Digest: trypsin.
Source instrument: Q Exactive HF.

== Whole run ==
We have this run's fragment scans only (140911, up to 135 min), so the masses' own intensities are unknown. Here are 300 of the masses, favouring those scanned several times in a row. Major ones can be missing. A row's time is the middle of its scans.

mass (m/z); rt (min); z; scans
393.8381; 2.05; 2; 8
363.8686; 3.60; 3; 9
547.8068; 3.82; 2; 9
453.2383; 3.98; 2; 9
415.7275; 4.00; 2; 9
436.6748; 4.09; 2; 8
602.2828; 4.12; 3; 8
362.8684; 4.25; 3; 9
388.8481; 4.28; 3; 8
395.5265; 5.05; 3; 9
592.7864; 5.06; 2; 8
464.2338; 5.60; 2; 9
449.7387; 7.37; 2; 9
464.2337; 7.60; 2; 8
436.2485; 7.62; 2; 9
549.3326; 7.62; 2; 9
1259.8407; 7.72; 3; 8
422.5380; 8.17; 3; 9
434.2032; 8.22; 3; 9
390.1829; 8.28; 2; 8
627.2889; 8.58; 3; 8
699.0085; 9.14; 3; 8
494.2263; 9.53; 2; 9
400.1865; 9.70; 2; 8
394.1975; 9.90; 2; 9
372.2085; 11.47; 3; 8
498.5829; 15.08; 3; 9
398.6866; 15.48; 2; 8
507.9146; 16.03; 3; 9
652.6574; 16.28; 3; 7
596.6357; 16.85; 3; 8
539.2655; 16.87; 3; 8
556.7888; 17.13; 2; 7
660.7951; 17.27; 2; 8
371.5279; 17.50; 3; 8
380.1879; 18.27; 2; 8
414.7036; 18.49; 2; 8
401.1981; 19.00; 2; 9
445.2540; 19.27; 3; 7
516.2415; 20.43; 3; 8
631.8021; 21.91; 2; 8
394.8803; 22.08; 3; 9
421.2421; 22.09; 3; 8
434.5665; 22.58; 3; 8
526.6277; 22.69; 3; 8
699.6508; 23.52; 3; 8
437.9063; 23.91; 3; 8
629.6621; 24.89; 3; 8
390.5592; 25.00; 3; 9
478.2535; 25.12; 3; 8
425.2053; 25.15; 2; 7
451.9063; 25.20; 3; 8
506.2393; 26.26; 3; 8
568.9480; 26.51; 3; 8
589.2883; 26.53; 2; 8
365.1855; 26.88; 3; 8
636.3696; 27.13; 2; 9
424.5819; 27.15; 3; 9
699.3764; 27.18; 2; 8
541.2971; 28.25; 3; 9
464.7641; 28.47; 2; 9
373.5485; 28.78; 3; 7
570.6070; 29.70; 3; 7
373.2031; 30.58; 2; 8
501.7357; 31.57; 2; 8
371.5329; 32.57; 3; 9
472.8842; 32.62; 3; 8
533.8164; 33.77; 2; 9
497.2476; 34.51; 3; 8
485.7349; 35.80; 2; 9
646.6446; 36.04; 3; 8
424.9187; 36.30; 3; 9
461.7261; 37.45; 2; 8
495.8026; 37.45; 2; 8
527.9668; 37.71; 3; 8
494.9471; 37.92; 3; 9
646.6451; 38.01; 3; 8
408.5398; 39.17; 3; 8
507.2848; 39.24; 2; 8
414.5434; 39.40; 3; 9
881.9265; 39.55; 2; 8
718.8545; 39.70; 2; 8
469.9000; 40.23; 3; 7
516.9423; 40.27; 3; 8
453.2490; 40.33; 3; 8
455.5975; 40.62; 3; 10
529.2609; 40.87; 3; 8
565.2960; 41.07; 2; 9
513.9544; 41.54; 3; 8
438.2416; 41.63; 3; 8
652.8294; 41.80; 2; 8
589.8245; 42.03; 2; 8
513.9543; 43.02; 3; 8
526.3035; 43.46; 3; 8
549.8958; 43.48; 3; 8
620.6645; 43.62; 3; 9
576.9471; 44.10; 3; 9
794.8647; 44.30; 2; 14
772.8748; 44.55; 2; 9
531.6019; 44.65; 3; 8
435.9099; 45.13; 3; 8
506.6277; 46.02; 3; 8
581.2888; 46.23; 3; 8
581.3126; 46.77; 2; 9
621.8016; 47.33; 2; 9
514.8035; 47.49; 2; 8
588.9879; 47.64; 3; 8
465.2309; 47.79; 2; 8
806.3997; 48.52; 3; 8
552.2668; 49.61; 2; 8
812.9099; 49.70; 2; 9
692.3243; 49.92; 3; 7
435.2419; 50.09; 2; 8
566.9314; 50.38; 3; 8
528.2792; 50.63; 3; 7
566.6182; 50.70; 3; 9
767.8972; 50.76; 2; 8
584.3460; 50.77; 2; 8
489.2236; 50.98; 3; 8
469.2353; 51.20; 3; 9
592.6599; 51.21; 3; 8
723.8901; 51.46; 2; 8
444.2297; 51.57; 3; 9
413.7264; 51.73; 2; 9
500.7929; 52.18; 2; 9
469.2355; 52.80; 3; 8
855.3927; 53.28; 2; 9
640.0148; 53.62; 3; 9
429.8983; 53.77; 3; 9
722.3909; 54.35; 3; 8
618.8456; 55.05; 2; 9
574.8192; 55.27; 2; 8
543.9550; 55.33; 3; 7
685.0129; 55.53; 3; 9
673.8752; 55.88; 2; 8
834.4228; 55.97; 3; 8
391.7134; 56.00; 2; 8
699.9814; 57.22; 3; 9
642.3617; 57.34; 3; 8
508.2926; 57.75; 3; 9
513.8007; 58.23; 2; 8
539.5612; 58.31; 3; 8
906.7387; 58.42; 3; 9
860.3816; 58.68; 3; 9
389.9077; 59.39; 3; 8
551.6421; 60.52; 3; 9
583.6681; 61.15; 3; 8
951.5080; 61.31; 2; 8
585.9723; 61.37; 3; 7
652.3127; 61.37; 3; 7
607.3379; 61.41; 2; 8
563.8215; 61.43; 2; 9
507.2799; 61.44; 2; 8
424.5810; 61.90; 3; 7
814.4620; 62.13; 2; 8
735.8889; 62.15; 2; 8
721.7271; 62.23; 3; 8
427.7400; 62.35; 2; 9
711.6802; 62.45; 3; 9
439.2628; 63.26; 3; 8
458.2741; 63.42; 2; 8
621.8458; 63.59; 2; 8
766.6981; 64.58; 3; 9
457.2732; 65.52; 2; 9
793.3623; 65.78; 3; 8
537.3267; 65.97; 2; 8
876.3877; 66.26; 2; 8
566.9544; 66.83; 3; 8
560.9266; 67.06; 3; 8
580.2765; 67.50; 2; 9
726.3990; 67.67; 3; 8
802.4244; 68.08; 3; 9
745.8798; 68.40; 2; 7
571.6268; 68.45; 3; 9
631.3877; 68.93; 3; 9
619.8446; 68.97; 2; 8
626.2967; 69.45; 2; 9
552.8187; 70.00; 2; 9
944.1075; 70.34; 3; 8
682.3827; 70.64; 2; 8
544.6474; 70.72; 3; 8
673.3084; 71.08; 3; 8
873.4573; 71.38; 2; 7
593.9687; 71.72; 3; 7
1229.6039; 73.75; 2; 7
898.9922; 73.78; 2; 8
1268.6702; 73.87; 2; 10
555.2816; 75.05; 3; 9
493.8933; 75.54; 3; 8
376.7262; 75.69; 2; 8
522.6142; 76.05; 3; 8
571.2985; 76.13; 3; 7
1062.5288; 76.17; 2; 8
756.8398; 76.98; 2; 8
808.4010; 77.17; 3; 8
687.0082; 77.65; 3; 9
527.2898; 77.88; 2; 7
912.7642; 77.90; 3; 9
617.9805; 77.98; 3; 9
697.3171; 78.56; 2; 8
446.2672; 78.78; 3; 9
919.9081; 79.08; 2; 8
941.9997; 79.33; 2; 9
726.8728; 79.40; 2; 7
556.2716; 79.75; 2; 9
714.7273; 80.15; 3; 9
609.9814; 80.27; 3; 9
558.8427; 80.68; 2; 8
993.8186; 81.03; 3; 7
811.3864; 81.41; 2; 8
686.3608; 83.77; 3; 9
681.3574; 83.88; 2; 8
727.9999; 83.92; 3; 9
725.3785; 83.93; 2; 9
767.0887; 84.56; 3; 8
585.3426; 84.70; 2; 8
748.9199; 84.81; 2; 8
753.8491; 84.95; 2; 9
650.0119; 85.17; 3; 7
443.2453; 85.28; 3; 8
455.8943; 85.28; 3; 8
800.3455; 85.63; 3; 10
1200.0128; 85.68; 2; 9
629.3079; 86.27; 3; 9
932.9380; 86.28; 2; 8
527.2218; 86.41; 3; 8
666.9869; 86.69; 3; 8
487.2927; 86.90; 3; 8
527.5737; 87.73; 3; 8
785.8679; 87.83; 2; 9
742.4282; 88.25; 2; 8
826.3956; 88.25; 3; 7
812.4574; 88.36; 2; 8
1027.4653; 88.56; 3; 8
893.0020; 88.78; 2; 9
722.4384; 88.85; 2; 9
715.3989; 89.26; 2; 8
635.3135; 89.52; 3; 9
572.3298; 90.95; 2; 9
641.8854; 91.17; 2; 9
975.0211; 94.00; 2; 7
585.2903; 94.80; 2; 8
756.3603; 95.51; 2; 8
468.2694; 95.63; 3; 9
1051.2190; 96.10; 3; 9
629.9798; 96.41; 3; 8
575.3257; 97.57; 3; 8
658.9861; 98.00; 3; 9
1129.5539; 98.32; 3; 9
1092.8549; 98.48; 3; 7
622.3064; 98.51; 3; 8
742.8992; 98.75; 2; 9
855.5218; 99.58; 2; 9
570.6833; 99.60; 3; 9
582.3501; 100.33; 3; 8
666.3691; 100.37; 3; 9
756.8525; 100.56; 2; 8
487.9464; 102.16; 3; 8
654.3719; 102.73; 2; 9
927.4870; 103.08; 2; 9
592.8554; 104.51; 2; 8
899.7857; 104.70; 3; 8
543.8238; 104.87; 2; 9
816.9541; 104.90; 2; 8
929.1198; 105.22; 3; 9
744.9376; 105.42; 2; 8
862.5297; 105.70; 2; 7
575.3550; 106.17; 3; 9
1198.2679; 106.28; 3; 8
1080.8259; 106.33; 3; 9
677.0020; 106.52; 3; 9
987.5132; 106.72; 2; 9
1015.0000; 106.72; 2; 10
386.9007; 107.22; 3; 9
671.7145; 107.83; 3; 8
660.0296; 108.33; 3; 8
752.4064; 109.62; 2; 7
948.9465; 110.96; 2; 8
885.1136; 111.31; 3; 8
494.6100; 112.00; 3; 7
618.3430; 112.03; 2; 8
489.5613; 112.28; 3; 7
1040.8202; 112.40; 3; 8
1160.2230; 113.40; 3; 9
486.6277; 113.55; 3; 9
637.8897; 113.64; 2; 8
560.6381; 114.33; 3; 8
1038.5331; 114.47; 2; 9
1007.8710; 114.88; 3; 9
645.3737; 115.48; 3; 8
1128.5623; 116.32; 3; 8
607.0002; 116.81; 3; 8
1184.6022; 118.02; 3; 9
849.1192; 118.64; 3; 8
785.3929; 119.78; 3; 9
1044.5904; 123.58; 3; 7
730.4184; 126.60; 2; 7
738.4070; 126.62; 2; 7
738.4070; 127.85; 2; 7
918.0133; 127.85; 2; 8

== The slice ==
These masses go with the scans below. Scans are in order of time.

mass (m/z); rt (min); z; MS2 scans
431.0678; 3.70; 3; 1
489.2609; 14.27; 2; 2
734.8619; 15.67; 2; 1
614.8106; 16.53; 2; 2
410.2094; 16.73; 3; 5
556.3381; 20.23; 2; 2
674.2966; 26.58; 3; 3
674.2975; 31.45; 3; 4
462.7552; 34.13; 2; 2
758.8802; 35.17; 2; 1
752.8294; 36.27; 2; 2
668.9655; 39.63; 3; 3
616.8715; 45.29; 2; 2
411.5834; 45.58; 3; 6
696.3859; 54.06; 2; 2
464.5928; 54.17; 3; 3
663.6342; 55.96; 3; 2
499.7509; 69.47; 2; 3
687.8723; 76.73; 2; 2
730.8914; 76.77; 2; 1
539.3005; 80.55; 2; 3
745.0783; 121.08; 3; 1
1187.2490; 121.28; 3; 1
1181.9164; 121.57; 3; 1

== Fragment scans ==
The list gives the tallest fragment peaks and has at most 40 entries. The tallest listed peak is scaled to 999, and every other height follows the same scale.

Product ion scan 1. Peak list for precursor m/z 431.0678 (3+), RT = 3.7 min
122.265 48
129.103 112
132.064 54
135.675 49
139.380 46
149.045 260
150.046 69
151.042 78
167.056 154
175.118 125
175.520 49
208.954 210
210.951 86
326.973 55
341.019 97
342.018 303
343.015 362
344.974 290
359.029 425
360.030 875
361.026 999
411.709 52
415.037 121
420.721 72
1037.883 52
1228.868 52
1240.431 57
Labelled peaks: no ion series assigned
Shortlist: unidentified

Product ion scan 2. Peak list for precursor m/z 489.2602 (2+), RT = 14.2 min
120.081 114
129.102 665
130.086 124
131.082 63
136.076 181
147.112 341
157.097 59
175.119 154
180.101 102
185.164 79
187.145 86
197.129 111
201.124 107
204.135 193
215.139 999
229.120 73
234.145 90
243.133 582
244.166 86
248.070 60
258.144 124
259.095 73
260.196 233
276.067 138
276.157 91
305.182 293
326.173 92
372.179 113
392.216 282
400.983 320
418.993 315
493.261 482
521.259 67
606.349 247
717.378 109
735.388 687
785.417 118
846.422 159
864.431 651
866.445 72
Labelled peaks: no ion series assigned
Shortlist: no reliable match

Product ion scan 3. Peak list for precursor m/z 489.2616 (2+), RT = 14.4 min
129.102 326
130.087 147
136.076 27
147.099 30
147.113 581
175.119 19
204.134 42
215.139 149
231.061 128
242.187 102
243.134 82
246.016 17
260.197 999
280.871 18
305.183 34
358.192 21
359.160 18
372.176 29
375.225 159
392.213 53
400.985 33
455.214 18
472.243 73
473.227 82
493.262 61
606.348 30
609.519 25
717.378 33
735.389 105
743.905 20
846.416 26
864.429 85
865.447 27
Labelled peaks: no ion series assigned
Shortlist: no reliable match

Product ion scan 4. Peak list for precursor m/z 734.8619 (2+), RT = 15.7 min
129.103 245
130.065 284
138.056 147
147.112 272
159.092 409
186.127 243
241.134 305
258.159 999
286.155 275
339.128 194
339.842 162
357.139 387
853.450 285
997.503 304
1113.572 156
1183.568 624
Labelled peaks: 147.112 [y1 +K], 853.450 [y8], 997.503 [y10 +GS], 1183.568 [y12 +AD], 286.155 [b2 +WV], 129.103 [y1-H2O], 258.159 [a2], 357.139 [int. DGSP], 159.092 [imm(W)]
Shortlist:
1) WVADGSPTHSNAVK, probability 90%

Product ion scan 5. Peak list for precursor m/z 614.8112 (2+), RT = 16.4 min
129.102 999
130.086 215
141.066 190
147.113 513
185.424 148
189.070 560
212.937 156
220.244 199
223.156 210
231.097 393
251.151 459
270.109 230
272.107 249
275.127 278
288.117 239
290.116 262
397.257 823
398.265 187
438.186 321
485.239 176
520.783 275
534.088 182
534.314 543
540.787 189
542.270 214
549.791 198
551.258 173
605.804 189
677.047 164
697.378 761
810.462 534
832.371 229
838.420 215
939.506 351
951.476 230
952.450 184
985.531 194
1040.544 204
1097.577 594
Labelled peaks: 147.113 [y1 +K], 397.257 [y3 +HL], 534.314 [y4 +H], 697.378 [y5 +Y], 810.462 [y6 +I], 939.506 [y7 +E], 1040.544 [y8 +T], 520.783 [y8²⁺], 1097.577 [y9 +G], 189.070 [b2 +MG], 290.116 [b3 +T], 832.371 [b7], 129.102 [y1-H2O], 130.086 [y1-NH3], 272.107 [b3-H2O], 605.804 [precursor-H2O²⁺], 223.156 [int. HL-CO], 231.097 [int. TE], 251.151 [int. HL], 275.127 [int. HH], 438.186 [int. YHH]
Shortlist:
1) MGTEIYHHLK, probability 99%

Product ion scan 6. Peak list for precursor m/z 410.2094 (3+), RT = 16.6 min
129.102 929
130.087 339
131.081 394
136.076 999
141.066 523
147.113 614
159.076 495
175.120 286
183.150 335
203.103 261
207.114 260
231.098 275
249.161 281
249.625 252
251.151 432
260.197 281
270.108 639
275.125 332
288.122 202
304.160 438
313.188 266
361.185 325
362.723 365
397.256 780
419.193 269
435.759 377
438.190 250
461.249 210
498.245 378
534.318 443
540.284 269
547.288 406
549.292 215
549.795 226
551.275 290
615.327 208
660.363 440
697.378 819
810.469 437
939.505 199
Same neutral mass as scan 5, in a different charge state and at about the same time. Shared peaks include scan 5's y1, y3, y4, y5, y6 and y7.
Labelled peaks: 147.113 [y1 +K], 260.197 [y2 +L], 397.256 [y3 +H], 534.318 [y4 +H], 697.378 [y5 +Y], 810.469 [y6 +I], 939.505 [y7 +E], 549.292 [y9²⁺ +GT], 129.102 [y1-H2O], 130.087 [y1-NH3], 461.249 [y7-H2O²⁺], 540.284 [y9-H2O²⁺], 438.190 [int. YHH], 551.275 [int. IYHH], 136.076 [imm(Y)], 549.795 [y9²⁺ isotope]
Shortlist:
1) MGTEIYHHLK, probability 99%

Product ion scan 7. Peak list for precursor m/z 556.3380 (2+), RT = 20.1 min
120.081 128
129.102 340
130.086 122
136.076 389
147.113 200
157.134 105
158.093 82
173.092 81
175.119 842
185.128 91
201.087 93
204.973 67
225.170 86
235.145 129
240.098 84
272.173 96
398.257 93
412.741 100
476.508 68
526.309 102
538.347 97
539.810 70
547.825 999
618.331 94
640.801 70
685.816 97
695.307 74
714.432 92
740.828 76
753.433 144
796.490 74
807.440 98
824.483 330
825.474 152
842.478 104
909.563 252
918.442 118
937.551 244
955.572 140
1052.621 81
Labelled peaks: 175.119 [y1 +R], 714.432 [y6], 842.478 [y7 +Q], 955.572 [y8 +L], 398.257 [b3 +RLQ], 526.309 [b4 +Q], 753.433 [b6 +LN], 824.483 [b7 +A], 412.741 [b7²⁺], 937.551 [b8 +I], 158.093 [y1-NH3], 807.440 [b7-NH3], 909.563 [a8], 547.825 [precursor-NH3²⁺], 157.134 [int. AI-CO], 185.128 [int. AI]
Shortlist:
1) RLQQLNAIR, probability 95%

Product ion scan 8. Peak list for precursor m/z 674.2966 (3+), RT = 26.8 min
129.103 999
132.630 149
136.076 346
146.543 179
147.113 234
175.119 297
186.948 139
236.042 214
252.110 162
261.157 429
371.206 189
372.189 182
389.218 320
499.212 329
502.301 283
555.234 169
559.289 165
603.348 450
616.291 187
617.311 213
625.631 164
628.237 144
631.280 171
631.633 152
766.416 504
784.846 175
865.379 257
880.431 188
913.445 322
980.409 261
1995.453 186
Labelled peaks: 147.113 [y1 +K], 261.157 [y2 +N], 389.218 [y3 +Q], 502.301 [y4 +I], 603.348 [y5 +T], 766.416 [y6 +Y], 913.445 [y7 +M[+15.9949]], 628.237 [b10²⁺], 129.103 [y1-H2O], 371.206 [y3-H2O], 372.189 [y3-NH3], 136.076 [imm(Y)]
Shortlist:
1) MSM[+15.9949]REVDDQM[+15.9949]YTIQNK, probability 40%
2) M[+15.9949]SMREVDDQM[+15.9949]YTIQNK, probability 30%
3) M[+15.9949]SM[+15.9949]REVDDQMYTIQNK, probability 15%
Same sequence; the site is what is uncertain.

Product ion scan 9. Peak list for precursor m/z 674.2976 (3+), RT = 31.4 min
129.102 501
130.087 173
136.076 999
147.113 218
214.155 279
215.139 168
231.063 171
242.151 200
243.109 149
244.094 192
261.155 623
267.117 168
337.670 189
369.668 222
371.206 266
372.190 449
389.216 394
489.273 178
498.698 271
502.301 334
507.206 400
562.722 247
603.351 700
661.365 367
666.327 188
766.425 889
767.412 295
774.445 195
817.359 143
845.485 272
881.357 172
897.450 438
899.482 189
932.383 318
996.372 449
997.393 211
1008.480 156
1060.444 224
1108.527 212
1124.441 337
Labelled peaks: 147.113 [y1 +K], 261.155 [y2 +N], 389.216 [y3 +Q], 502.301 [y4 +I], 603.351 [y5 +T], 897.450 [y7 +MY], 881.357 [b7], 996.372 [b8 +D], 498.698 [b8²⁺], 1124.441 [b9 +Q], 562.722 [b9²⁺], 129.102 [y1-H2O], 130.087 [y1-NH3], 371.206 [y3-H2O], 372.190 [y3-NH3], 1008.480 [y8-NH3], 817.359 [b7-CH4SO], 932.383 [b8-CH4SO], 1060.444 [b9-CH4SO], 214.155 [int. IQ-CO], 215.139 [int. TI], 231.063 [int. DD], 242.151 [int. IQ], 243.109 [int. QN], 244.094 [int. DQ], 136.076 [imm(Y)]
Shortlist:
1) M[+15.9949]SM[+15.9949]REVDDQMYTIQNK, probability 99%

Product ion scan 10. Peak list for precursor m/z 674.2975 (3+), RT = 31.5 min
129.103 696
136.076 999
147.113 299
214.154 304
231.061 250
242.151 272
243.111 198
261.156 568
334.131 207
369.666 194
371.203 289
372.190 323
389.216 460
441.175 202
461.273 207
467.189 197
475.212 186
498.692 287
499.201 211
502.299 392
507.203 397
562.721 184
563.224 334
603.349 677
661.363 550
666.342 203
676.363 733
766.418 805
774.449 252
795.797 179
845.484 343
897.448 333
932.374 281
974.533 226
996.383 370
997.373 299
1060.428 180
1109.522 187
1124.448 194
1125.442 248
The same precursor as scan 9 and at about the same time. The peaks in common include scan 9's b9, b9²⁺, y1, y2, y3, y4, y5 and y7.
Labelled peaks: 147.113 [y1 +K], 261.156 [y2 +N], 389.216 [y3 +Q], 502.299 [y4 +I], 603.349 [y5 +T], 766.418 [y6 +Y], 897.448 [y7 +M], 334.131 [b5²⁺], 441.175 [b7²⁺ +VD], 996.383 [b8 +D], 498.692 [b8²⁺], 1124.448 [b9 +Q], 562.721 [b9²⁺], 129.103 [y1-H2O], 371.203 [y3-H2O], 372.190 [y3-NH3], 932.374 [b8-CH4SO], 214.154 [int. IQ-CO], 231.061 [int. DD], 242.151 [int. IQ], 243.111 [int. QN], 136.076 [imm(Y)], 1125.442 [b9 isotope]
Shortlist:
1) M[+15.9949]SM[+15.9949]REVDDQMYTIQNK, probability 99%

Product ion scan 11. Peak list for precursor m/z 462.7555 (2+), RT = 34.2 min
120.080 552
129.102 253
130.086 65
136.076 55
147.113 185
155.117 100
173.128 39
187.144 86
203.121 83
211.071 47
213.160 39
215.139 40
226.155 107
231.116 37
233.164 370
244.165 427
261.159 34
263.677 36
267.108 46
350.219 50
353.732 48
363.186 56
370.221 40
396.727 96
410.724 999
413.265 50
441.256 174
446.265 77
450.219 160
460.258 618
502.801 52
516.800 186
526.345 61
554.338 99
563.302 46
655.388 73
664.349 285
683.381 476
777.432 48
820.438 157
Labelled peaks: 147.113 [y1 +K], 363.186 [y3 +SE], 450.219 [y4 +S], 563.302 [y5 +I], 664.349 [y6 +T], 777.432 [y7 +I], 261.159 [b2 +FI], 129.102 [y1-H2O], 130.086 [y1-NH3], 233.164 [a2], 120.080 [imm(F)]
Shortlist:
1) FITISSEK, probability 99%

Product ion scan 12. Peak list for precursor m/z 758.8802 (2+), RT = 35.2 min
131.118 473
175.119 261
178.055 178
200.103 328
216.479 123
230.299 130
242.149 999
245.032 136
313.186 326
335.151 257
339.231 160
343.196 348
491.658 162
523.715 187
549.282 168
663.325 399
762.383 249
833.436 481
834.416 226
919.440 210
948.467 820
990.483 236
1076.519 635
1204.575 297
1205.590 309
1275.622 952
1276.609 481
Labelled peaks: 175.119 [y1 +R], 335.151 [y2 +C[+57.0215]], 549.282 [y4 +TI], 663.325 [y5 +N], 762.383 [y6 +V], 833.436 [y7 +A], 948.467 [y8 +D], 1076.519 [y9 +Q], 1204.575 [y10 +Q], 1275.622 [y11 +A], 242.149 [b2 +LQ], 313.186 [b3 +A], 200.103 [int. QA]
Shortlist:
1) LQAQQDAVNTIC[+57.0215]R, probability 99%

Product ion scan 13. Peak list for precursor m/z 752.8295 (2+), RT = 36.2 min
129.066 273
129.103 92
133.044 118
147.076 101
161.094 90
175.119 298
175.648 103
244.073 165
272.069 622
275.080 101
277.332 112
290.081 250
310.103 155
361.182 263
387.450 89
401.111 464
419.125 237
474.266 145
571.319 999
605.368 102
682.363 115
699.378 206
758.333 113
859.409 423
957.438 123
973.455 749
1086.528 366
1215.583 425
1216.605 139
Labelled peaks: 175.119 [y1 +R], 361.182 [y3 +GE], 474.266 [y4 +L], 571.319 [y5 +P], 699.378 [y6 +Q], 859.409 [y7 +C[+57.0215]], 973.455 [y8 +N], 1086.528 [y9 +L], 1215.583 [y10 +E], 290.081 [b2 +EC[+57.0215]], 419.125 [b3 +E], 272.069 [b2-H2O], 401.111 [b3-H2O], 275.080 [int. NC[+57.0215]], 133.044 [imm(C(cam))]
Shortlist:
1) EC[+57.0215]ELNC[+57.0215]QPLGER, probability 99%

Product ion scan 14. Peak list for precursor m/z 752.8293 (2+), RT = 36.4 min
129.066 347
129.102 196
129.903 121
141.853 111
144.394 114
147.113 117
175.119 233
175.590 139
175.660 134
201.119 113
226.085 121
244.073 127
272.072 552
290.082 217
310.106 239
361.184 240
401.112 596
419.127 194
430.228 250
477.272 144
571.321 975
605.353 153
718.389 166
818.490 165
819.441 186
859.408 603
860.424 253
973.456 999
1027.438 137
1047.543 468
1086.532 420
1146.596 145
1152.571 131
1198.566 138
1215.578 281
Same precursor as scan 13 and at about the same time. Shared peaks include that scan's b3, y1, y3, y5, y7, y8, y9 and y10.
Labelled peaks: 175.119 [y1 +R], 361.184 [y3 +GE], 571.321 [y5 +PL], 859.408 [y7 +C[+57.0215]Q], 973.456 [y8 +N], 1086.532 [y9 +L], 1215.578 [y10 +E], 290.082 [b2 +EC[+57.0215]], 419.127 [b3 +E], 1198.566 [y10-NH3], 272.072 [b2-H2O], 401.112 [b3-H2O]
Shortlist:
1) EC[+57.0215]ELNC[+57.0215]QPLGER, probability 99%

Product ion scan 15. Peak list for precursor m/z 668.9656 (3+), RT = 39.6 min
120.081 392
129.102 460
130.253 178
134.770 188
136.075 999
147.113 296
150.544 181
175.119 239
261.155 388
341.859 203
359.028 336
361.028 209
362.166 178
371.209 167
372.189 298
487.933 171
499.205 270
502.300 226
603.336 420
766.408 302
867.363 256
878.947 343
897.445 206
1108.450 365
Labelled peaks: 147.113 [y1 +K], 261.155 [y2 +N], 502.300 [y4 +IQ], 603.336 [y5 +T], 766.408 [y6 +Y], 897.445 [y7 +M], 1108.450 [b9], 129.102 [y1-H2O], 372.189 [y3-NH3], 136.075 [imm(Y)]
Shortlist:
1) M[+15.9949]SMREVDDQMYTIQNK, probability 45%
2) MSM[+15.9949]REVDDQMYTIQNK, probability 40%
Same sequence; the site is what is uncertain.

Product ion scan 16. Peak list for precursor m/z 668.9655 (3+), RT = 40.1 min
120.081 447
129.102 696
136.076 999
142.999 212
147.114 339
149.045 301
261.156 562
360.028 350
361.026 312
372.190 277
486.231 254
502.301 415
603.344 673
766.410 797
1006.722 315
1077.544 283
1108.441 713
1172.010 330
Labelled peaks: 147.114 [y1 +K], 261.156 [y2 +N], 502.301 [y4 +IQ], 603.344 [y5 +T], 766.410 [y6 +Y], 1108.441 [b9], 129.102 [y1-H2O], 372.190 [y3-NH3], 136.076 [imm(Y)]
Shortlist:
1) M[+15.9949]SMREVDDQMYTIQNK, probability 45%
2) MSM[+15.9949]REVDDQMYTIQNK, probability 40%
Same sequence; the site is what is uncertain.

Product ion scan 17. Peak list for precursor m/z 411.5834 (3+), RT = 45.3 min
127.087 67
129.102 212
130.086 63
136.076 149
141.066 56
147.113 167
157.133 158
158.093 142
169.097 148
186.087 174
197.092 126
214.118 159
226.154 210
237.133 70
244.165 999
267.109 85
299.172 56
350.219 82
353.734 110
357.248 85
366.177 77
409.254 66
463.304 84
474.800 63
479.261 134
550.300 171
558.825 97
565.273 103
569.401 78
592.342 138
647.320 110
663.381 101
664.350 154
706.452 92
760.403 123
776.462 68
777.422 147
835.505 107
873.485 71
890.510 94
Labelled peaks: 147.113 [y1 +K], 244.165 [y2 +P], 237.133 [b2 +VH], 350.219 [b3 +I], 463.304 [b4 +I], 592.342 [b5 +E], 129.102 [y1-H2O], 130.086 [y1-NH3], 226.154 [y2-H2O], 558.825 [y10-NH3²⁺]
Shortlist:
1) VHIIELVGQPK, probability 90%

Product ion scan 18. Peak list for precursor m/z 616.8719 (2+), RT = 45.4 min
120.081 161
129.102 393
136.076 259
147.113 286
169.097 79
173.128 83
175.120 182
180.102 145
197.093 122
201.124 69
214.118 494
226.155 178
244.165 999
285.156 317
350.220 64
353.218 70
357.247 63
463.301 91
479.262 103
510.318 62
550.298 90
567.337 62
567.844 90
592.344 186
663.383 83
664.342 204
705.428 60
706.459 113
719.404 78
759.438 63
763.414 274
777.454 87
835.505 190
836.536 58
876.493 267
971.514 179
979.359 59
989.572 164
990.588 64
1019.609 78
Same neutral mass as scan 17, at another charge and at about the same time. Recurring here: scan 17's b3, b4, b5, y1 and y2.
Labelled peaks: 147.113 [y1 +K], 244.165 [y2 +P], 567.337 [y10²⁺], 350.220 [b3 +VHI], 463.301 [b4 +I], 592.344 [b5 +E], 705.428 [b6 +L], 353.218 [b6²⁺], 989.572 [b9 +VGQ], 129.102 [y1-H2O], 226.155 [y2-H2O], 285.156 [int. VGQ]
Shortlist:
1) VHIIELVGQPK, probability 90%

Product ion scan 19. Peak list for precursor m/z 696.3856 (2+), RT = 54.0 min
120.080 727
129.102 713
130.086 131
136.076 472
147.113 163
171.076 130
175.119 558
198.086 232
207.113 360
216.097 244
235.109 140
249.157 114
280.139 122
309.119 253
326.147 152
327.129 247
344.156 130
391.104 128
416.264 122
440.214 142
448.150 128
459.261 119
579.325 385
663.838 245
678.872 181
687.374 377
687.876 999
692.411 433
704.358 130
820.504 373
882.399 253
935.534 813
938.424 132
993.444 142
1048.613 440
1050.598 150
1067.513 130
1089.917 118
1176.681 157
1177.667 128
Labelled peaks: 175.119 [y1 +R], 416.264 [y4 +AGL], 579.325 [y5 +Y], 692.411 [y6 +L], 820.504 [y7 +K], 935.534 [y8 +D], 1048.613 [y9 +I], 1176.681 [y10 +Q], 216.097 [b2 +QS], 344.156 [b3 +Q], 459.261 [y8-H2O²⁺], 198.086 [b2-H2O], 326.147 [b3-H2O], 327.129 [b3-NH3], 440.214 [b4-NH3], 687.374 [precursor-H2O²⁺], 687.876 [precursor-NH3²⁺], 207.113 [int. YA-CO], 235.109 [int. YA], 136.076 [imm(Y)]
Shortlist:
1) QSQIDKLYAGLR, probability 99%

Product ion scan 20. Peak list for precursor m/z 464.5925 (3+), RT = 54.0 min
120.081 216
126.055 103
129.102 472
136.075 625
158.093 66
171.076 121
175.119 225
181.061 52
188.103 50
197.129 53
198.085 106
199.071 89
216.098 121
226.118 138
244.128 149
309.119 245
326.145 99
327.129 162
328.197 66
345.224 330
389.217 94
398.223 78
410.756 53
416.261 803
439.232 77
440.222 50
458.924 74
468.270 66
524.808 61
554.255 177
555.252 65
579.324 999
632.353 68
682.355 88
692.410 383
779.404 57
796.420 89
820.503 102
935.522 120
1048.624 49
The same neutral mass as scan 19, at another charge and at about the same time. The peaks in common include that scan's b2, y1, y4, y5, y6, y7, y8 and y9.
Labelled peaks: 175.119 [y1 +R], 345.224 [y3 +GL], 416.261 [y4 +A], 579.324 [y5 +Y], 692.410 [y6 +L], 820.503 [y7 +K], 410.756 [y7²⁺], 935.522 [y8 +D], 468.270 [y8²⁺], 1048.624 [y9 +I], 524.808 [y9²⁺], 632.353 [y11²⁺ +SQ], 216.098 [b2 +QS], 158.093 [y1-NH3], 328.197 [y3-NH3], 198.085 [b2-H2O], 199.071 [b2-NH3], 326.145 [b3-H2O], 327.129 [b3-NH3], 439.232 [b4-H2O], 554.255 [b5-H2O], 682.355 [b6-H2O], 796.420 [b7-NH3], 398.223 [b7-H2O²⁺], 188.103 [a2], 244.128 [int. DK], 136.075 [imm(Y)]
Shortlist:
1) QSQIDKLYAGLR, probability 99%

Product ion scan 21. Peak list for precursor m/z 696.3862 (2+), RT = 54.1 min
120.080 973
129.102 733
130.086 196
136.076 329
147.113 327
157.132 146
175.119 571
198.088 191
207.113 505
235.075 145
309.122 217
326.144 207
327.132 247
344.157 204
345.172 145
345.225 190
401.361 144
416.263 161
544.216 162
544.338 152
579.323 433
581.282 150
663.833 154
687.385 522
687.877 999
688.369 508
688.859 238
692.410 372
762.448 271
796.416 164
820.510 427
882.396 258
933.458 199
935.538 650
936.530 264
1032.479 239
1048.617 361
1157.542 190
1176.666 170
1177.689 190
The same precursor as scan 19 and at about the same time. Recurring here: scan 19's y1, y4, y5, y6, y7, y8, y9 and y10.
Labelled peaks: 175.119 [y1 +R], 345.225 [y3 +GL], 416.263 [y4 +A], 579.323 [y5 +Y], 692.410 [y6 +L], 820.510 [y7 +K], 935.538 [y8 +D], 1048.617 [y9 +I], 1176.666 [y10 +Q], 344.157 [b3 +QSQ], 198.088 [b2-H2O], 326.144 [b3-H2O], 327.132 [b3-NH3], 796.416 [b7-NH3], 687.385 [precursor-H2O²⁺], 687.877 [precursor-NH3²⁺], 136.076 [imm(Y)]
Shortlist:
1) QSQIDKLYAGLR, probability 99%

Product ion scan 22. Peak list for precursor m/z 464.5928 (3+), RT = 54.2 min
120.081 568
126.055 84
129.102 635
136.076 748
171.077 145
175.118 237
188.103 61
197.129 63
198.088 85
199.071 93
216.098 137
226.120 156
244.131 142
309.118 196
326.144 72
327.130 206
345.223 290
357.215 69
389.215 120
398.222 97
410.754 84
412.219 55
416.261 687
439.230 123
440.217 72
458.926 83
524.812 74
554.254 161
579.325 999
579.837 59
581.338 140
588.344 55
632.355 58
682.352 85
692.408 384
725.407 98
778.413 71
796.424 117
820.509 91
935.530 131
The same neutral mass as scan 19, in a different charge state and at about the same time. The peaks in common include scan 19's b2, y1, y4, y5, y6, y7 and y8.
Labelled peaks: 175.118 [y1 +R], 345.223 [y3 +GL], 416.261 [y4 +A], 579.325 [y5 +Y], 692.408 [y6 +L], 820.509 [y7 +K], 410.754 [y7²⁺], 935.530 [y8 +D], 524.812 [y9²⁺ +I], 632.355 [y11²⁺ +SQ], 216.098 [b2 +QS], 579.837 [y10-H2O²⁺], 198.088 [b2-H2O], 199.071 [b2-NH3], 326.144 [b3-H2O], 327.130 [b3-NH3], 439.230 [b4-H2O], 440.217 [b4-NH3], 554.254 [b5-H2O], 682.352 [b6-H2O], 796.424 [b7-NH3], 398.222 [b7-H2O²⁺], 188.103 [a2], 244.131 [int. DK], 357.215 [int. IDK], 136.076 [imm(Y)]
Shortlist:
1) QSQIDKLYAGLR, probability 99%

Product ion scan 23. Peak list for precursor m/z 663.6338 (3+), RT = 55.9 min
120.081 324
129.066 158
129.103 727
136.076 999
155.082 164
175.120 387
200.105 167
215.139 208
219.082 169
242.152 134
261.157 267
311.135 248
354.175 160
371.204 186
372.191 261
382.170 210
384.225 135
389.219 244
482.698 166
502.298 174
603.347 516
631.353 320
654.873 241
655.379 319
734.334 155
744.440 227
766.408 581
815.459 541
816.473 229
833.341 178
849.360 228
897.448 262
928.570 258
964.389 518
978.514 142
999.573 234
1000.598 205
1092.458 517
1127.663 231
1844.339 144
Against scan 10, this peptide measures about 31.99 Da lighter. Shared peaks include that scan's y2, y3, y4, y5, y6 and y7. Shifted by that mass, divided by the ion's charge: that scan's b8 to 964.389, b8²⁺ to 482.698, b9 to 1092.458.
Labelled peaks: 261.157 [y2 +NK], 389.219 [y3 +Q], 502.298 [y4 +I], 603.347 [y5 +T], 766.408 [y6 +Y], 897.448 [y7 +M], 219.082 [b2 +MS], 734.334 [b6], 849.360 [b7 +D], 964.389 [b8 +D], 482.698 [b8²⁺], 1092.458 [b9 +Q], 129.103 [y1-H2O], 371.204 [y3-H2O], 372.191 [y3-NH3], 215.139 [int. TI], 242.152 [int. IQ], 136.076 [imm(Y)]
Shortlist:
1) MSMREVDDQMYTIQNK, probability 99%

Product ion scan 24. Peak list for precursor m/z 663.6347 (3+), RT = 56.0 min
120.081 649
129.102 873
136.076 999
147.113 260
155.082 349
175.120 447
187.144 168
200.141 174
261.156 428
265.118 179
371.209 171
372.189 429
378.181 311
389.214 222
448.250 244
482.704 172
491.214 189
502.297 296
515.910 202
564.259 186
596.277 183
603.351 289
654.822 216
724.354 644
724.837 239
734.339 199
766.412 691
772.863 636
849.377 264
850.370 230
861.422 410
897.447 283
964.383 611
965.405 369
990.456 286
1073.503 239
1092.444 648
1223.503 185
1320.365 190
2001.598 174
Same precursor as scan 23 and at about the same time. The peaks in common include scan 23's b8²⁺, b9, y2, y3, y4, y5, y6 and y7.
Labelled peaks: 147.113 [y1 +K], 261.156 [y2 +N], 389.214 [y3 +Q], 502.297 [y4 +I], 603.351 [y5 +T], 766.412 [y6 +Y], 897.447 [y7 +M], 734.339 [b6], 964.383 [b8 +DD], 482.704 [b8²⁺], 1092.444 [b9 +Q], 1223.503 [b10 +M], 129.102 [y1-H2O], 372.189 [y3-NH3], 265.118 [int. YT], 136.076 [imm(Y)]
Shortlist:
1) MSMREVDDQMYTIQNK, probability 99%

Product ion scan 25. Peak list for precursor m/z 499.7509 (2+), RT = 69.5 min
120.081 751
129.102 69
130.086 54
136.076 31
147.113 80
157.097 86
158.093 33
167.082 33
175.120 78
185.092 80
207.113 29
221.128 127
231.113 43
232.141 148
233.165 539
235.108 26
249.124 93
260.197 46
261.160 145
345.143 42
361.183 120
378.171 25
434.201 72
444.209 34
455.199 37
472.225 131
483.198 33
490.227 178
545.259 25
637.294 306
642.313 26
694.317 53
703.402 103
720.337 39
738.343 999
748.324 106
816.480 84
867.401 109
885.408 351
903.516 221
Labelled peaks: 175.120 [y1 +R], 232.141 [y2 +G], 361.183 [y3 +E], 490.227 [y4 +E], 637.294 [y5 +F], 738.343 [y6 +T], 885.408 [y7 +F], 261.160 [b2 +IF], 158.093 [y1-NH3], 720.337 [y6-H2O], 867.401 [y7-H2O], 434.201 [y7-H2O²⁺], 233.165 [a2], 221.128 [int. FT-CO], 231.113 [int. FT-H2O], 249.124 [int. FT], 120.081 [imm(F)]
Shortlist:
1) IFTFEEGR, probability 99%

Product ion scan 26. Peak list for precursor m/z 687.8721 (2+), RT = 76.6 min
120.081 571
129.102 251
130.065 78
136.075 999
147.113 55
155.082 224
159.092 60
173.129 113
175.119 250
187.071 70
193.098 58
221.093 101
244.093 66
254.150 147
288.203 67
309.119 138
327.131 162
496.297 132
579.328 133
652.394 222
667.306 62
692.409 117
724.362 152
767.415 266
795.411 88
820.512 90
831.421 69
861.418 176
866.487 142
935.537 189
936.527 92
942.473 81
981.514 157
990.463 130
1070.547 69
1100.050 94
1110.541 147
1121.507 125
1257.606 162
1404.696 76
Compared with scan 20, the neutral mass is about 17.03 Da lighter. Shared peaks include that scan's y1, y5, y6, y7 and y8.
Labelled peaks: 175.119 [y1 +R], 288.203 [y2 +L], 579.328 [y5 +YAG], 692.409 [y6 +L], 820.512 [y7 +K], 935.537 [y8 +D], 327.131 [b3 +[-17.0265]-QSQ], 309.119 [b3-H2O], 942.473 [b8-NH3], 136.075 [imm(Y)]
Shortlist:
1) [-17.0265]-QSQIDKLYAGLR, probability 99%

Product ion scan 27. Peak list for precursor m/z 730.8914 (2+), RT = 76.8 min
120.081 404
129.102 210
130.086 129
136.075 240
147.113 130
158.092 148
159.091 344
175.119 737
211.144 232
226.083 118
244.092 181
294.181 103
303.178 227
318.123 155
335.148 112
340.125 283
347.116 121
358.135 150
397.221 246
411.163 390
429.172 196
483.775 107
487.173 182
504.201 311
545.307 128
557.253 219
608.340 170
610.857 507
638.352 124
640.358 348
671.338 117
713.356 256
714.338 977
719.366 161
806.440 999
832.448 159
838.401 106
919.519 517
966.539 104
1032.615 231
Labelled peaks: 147.113 [y1 +K], 294.181 [y2 +F], 608.340 [y6], 806.440 [y8 +PT], 919.519 [y9 +L], 1032.615 [y10 +I], 244.092 [b2 +EN], 358.135 [b3 +N], 429.172 [b4 +A], 129.102 [y1-H2O], 130.086 [y1-NH3], 226.083 [b2-H2O], 340.125 [b3-H2O], 411.163 [b4-H2O], 120.081 [imm(F)]
Shortlist:
1) ENNAILPTGGSIFK, probability 99%

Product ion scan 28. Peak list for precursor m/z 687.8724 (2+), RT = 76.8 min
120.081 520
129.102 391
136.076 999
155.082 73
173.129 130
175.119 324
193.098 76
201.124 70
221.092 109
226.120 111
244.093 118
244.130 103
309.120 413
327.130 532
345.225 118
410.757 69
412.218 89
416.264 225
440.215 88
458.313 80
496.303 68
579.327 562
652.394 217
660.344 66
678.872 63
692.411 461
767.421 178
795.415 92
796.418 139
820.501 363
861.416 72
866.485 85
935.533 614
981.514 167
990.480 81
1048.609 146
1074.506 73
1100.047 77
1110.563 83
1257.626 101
Same precursor as scan 26 and at about the same time. The peaks in common include that scan's b3, y1, y5, y6, y7 and y8.
Labelled peaks: 175.119 [y1 +R], 345.225 [y3 +GL], 416.264 [y4 +A], 579.327 [y5 +Y], 692.411 [y6 +L], 820.501 [y7 +K], 410.757 [y7²⁺], 935.533 [y8 +D], 1048.609 [y9 +I], 327.130 [b3 +[-17.0265]-QSQ], 440.215 [b4 +I], 796.418 [b7 +DKL], 309.120 [b3-H2O], 412.218 [a4], 678.872 [precursor-H2O²⁺], 244.130 [int. DK], 136.076 [imm(Y)]
Shortlist:
1) [-17.0265]-QSQIDKLYAGLR, probability 99%

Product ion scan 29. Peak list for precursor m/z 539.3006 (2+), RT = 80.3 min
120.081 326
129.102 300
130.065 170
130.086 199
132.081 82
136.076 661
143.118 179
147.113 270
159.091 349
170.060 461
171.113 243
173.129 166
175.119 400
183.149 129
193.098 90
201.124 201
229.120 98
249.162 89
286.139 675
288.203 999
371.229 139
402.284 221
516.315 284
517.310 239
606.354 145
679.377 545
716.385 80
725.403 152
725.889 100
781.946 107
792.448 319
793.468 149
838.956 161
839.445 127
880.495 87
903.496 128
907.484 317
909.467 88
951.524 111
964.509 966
Labelled peaks: 175.119 [y1 +R], 288.203 [y2 +L], 516.315 [y4 +ID], 679.377 [y5 +Y], 907.484 [y7 +DL], 964.509 [y8 +G], 171.113 [b2 +IG], 286.139 [b3 +D], 143.118 [a2], 201.124 [int. DL-CO], 229.120 [int. DL], 136.076 [imm(Y)]
Shortlist:
1) IGDLYIDLR, probability 99%

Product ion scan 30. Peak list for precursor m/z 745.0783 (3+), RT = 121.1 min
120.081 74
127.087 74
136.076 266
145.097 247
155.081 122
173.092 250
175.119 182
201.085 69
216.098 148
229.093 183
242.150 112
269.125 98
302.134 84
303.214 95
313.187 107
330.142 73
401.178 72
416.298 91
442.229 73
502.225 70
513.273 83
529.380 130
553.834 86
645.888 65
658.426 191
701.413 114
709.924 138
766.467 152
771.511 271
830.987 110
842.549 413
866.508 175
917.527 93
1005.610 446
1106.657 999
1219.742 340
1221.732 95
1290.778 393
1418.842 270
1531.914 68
Labelled peaks: 175.119 [y1 +R], 303.214 [y2 +K], 416.298 [y3 +I], 529.380 [y4 +L], 658.426 [y5 +E], 771.511 [y6 +L], 842.549 [y7 +A], 1005.610 [y8 +Y], 1106.657 [y9 +T], 553.834 [y9²⁺], 1219.742 [y10 +I], 1290.778 [y11 +A], 645.888 [y11²⁺], 1418.842 [y12 +Q], 709.924 [y12²⁺], 1531.914 [y13 +I], 766.467 [y13²⁺], 830.987 [y14²⁺ +E], 866.508 [y15²⁺ +A], 173.092 [b2 +AT], 401.178 [b4 +NN], 502.225 [b5 +T], 701.413 [y12-NH3²⁺], 155.081 [b2-H2O], 269.125 [b3-H2O], 145.097 [a2], 216.098 [int. TN], 229.093 [int. NN], 242.150 [int. IQ], 302.134 [int. TAE], 313.187 [int. IQA], 330.142 [int. TNN], 442.229 [int. AEIQ], 136.076 [imm(Y)]
Shortlist:
1) ATNNTAEIQAITYALELIKR, probability 99%

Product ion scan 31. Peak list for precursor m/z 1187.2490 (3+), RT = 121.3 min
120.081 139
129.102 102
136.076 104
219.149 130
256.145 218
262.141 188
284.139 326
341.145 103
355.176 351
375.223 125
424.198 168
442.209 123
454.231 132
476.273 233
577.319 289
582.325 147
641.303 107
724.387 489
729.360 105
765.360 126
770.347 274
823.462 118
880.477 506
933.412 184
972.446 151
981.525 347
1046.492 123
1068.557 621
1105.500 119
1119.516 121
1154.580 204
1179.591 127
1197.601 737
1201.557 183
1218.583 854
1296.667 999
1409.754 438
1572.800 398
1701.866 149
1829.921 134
Labelled peaks: 262.141 [y2 +DK], 375.223 [y3 +L], 476.273 [y4 +T], 577.319 [y5 +T], 724.387 [y6 +F], 823.462 [y7 +V], 880.477 [y8 +G], 981.525 [y9 +T], 1068.557 [y10 +S], 1197.601 [y11 +E], 1296.667 [y12 +V], 1409.754 [y13 +I], 1701.866 [y15 +EY], 1829.921 [y17 +GA], 765.360 [b6], 1105.500 [b9 +PEN], 1218.583 [b10 +I], 129.102 [y1-H2O], 1179.591 [y11-H2O], 1154.580 [b10-CH4SO], 1201.557 [b10-NH3], 219.149 [a2], 256.145 [int. PW-CO], 284.139 [int. PW], 341.145 [int. PEN], 355.176 [int. PWA], 442.209 [int. PWAS], 454.231 [int. PENI], 120.081 [imm(F)], 136.076 [imm(Y)]
Shortlist:
1) VFNEM[+15.9949]KPENIPWASAGAEYIVESTGVFTTLDK, probability 99%

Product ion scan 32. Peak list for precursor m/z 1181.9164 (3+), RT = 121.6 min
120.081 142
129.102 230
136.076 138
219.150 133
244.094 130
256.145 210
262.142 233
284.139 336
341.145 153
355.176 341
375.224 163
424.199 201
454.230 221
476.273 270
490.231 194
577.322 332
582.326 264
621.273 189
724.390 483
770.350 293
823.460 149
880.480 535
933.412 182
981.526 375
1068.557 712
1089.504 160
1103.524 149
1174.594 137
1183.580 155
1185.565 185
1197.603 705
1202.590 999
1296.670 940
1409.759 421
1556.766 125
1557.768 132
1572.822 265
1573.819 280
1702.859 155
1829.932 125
Against scan 31, the neutral mass is about 16.00 Da lighter. Recurring here: that scan's y7, y8, y9, y10, y11, y12, y13 and y17. Shifted by that mass: scan 31's b9 to 1089.504, b10 to 1202.590.
Labelled peaks: 262.142 [y2 +DK], 375.224 [y3 +L], 476.273 [y4 +T], 577.322 [y5 +T], 724.390 [y6 +F], 823.460 [y7 +V], 880.480 [y8 +G], 981.526 [y9 +T], 1068.557 [y10 +S], 1197.603 [y11 +E], 1296.670 [y12 +V], 1409.759 [y13 +I], 1572.822 [y14 +Y], 1829.932 [y17 +GAE], 490.231 [b4], 621.273 [b5 +M], 1089.504 [b9], 1202.590 [b10 +I], 1556.766 [b13 +PWA], 129.102 [y1-H2O], 1185.565 [b10-NH3], 219.150 [a2], 1174.594 [a10], 244.094 [int. NE], 256.145 [int. PW-CO], 284.139 [int. PW], 341.145 [int. PEN], 355.176 [int. PWA], 454.230 [int. PENI], 120.081 [imm(F)], 136.076 [imm(Y)], 1557.768 [b13 isotope], 1573.819 [y14 isotope]
Shortlist:
1) VFNEMKPENIPWASAGAEYIVESTGVFTTLDK, probability 99%

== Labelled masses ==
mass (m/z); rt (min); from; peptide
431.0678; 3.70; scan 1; no label
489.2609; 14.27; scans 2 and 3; no label
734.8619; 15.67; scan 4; WVADGSPTHSNAVK
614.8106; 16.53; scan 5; MGTEIYHHLK
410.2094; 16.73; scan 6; MGTEIYHHLK
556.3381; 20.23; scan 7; RLQQLNAIR
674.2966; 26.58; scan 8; MSM[+15.9949]REVDDQM[+15.9949]YTIQNK (site uncertain)
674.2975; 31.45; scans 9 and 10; M[+15.9949]SM[+15.9949]REVDDQMYTIQNK
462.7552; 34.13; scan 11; FITISSEK
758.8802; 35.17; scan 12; LQAQQDAVNTIC[+57.0215]R
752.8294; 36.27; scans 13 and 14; EC[+57.0215]ELNC[+57.0215]QPLGER
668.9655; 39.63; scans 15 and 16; M[+15.9949]SMREVDDQMYTIQNK (site uncertain)
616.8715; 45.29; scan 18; VHIIELVGQPK
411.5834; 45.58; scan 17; VHIIELVGQPK
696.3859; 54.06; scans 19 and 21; QSQIDKLYAGLR
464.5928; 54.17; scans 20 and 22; QSQIDKLYAGLR
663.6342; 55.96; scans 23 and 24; MSMREVDDQMYTIQNK
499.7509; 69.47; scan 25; IFTFEEGR
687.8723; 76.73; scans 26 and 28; [-17.0265]-QSQIDKLYAGLR
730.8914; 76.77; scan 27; ENNAILPTGGSIFK
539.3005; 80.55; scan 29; IGDLYIDLR
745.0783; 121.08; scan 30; ATNNTAEIQAITYALELIKR
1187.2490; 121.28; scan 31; VFNEM[+15.9949]KPENIPWASAGAEYIVESTGVFTTLDK
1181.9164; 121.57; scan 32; VFNEMKPENIPWASAGAEYIVESTGVFTTLDK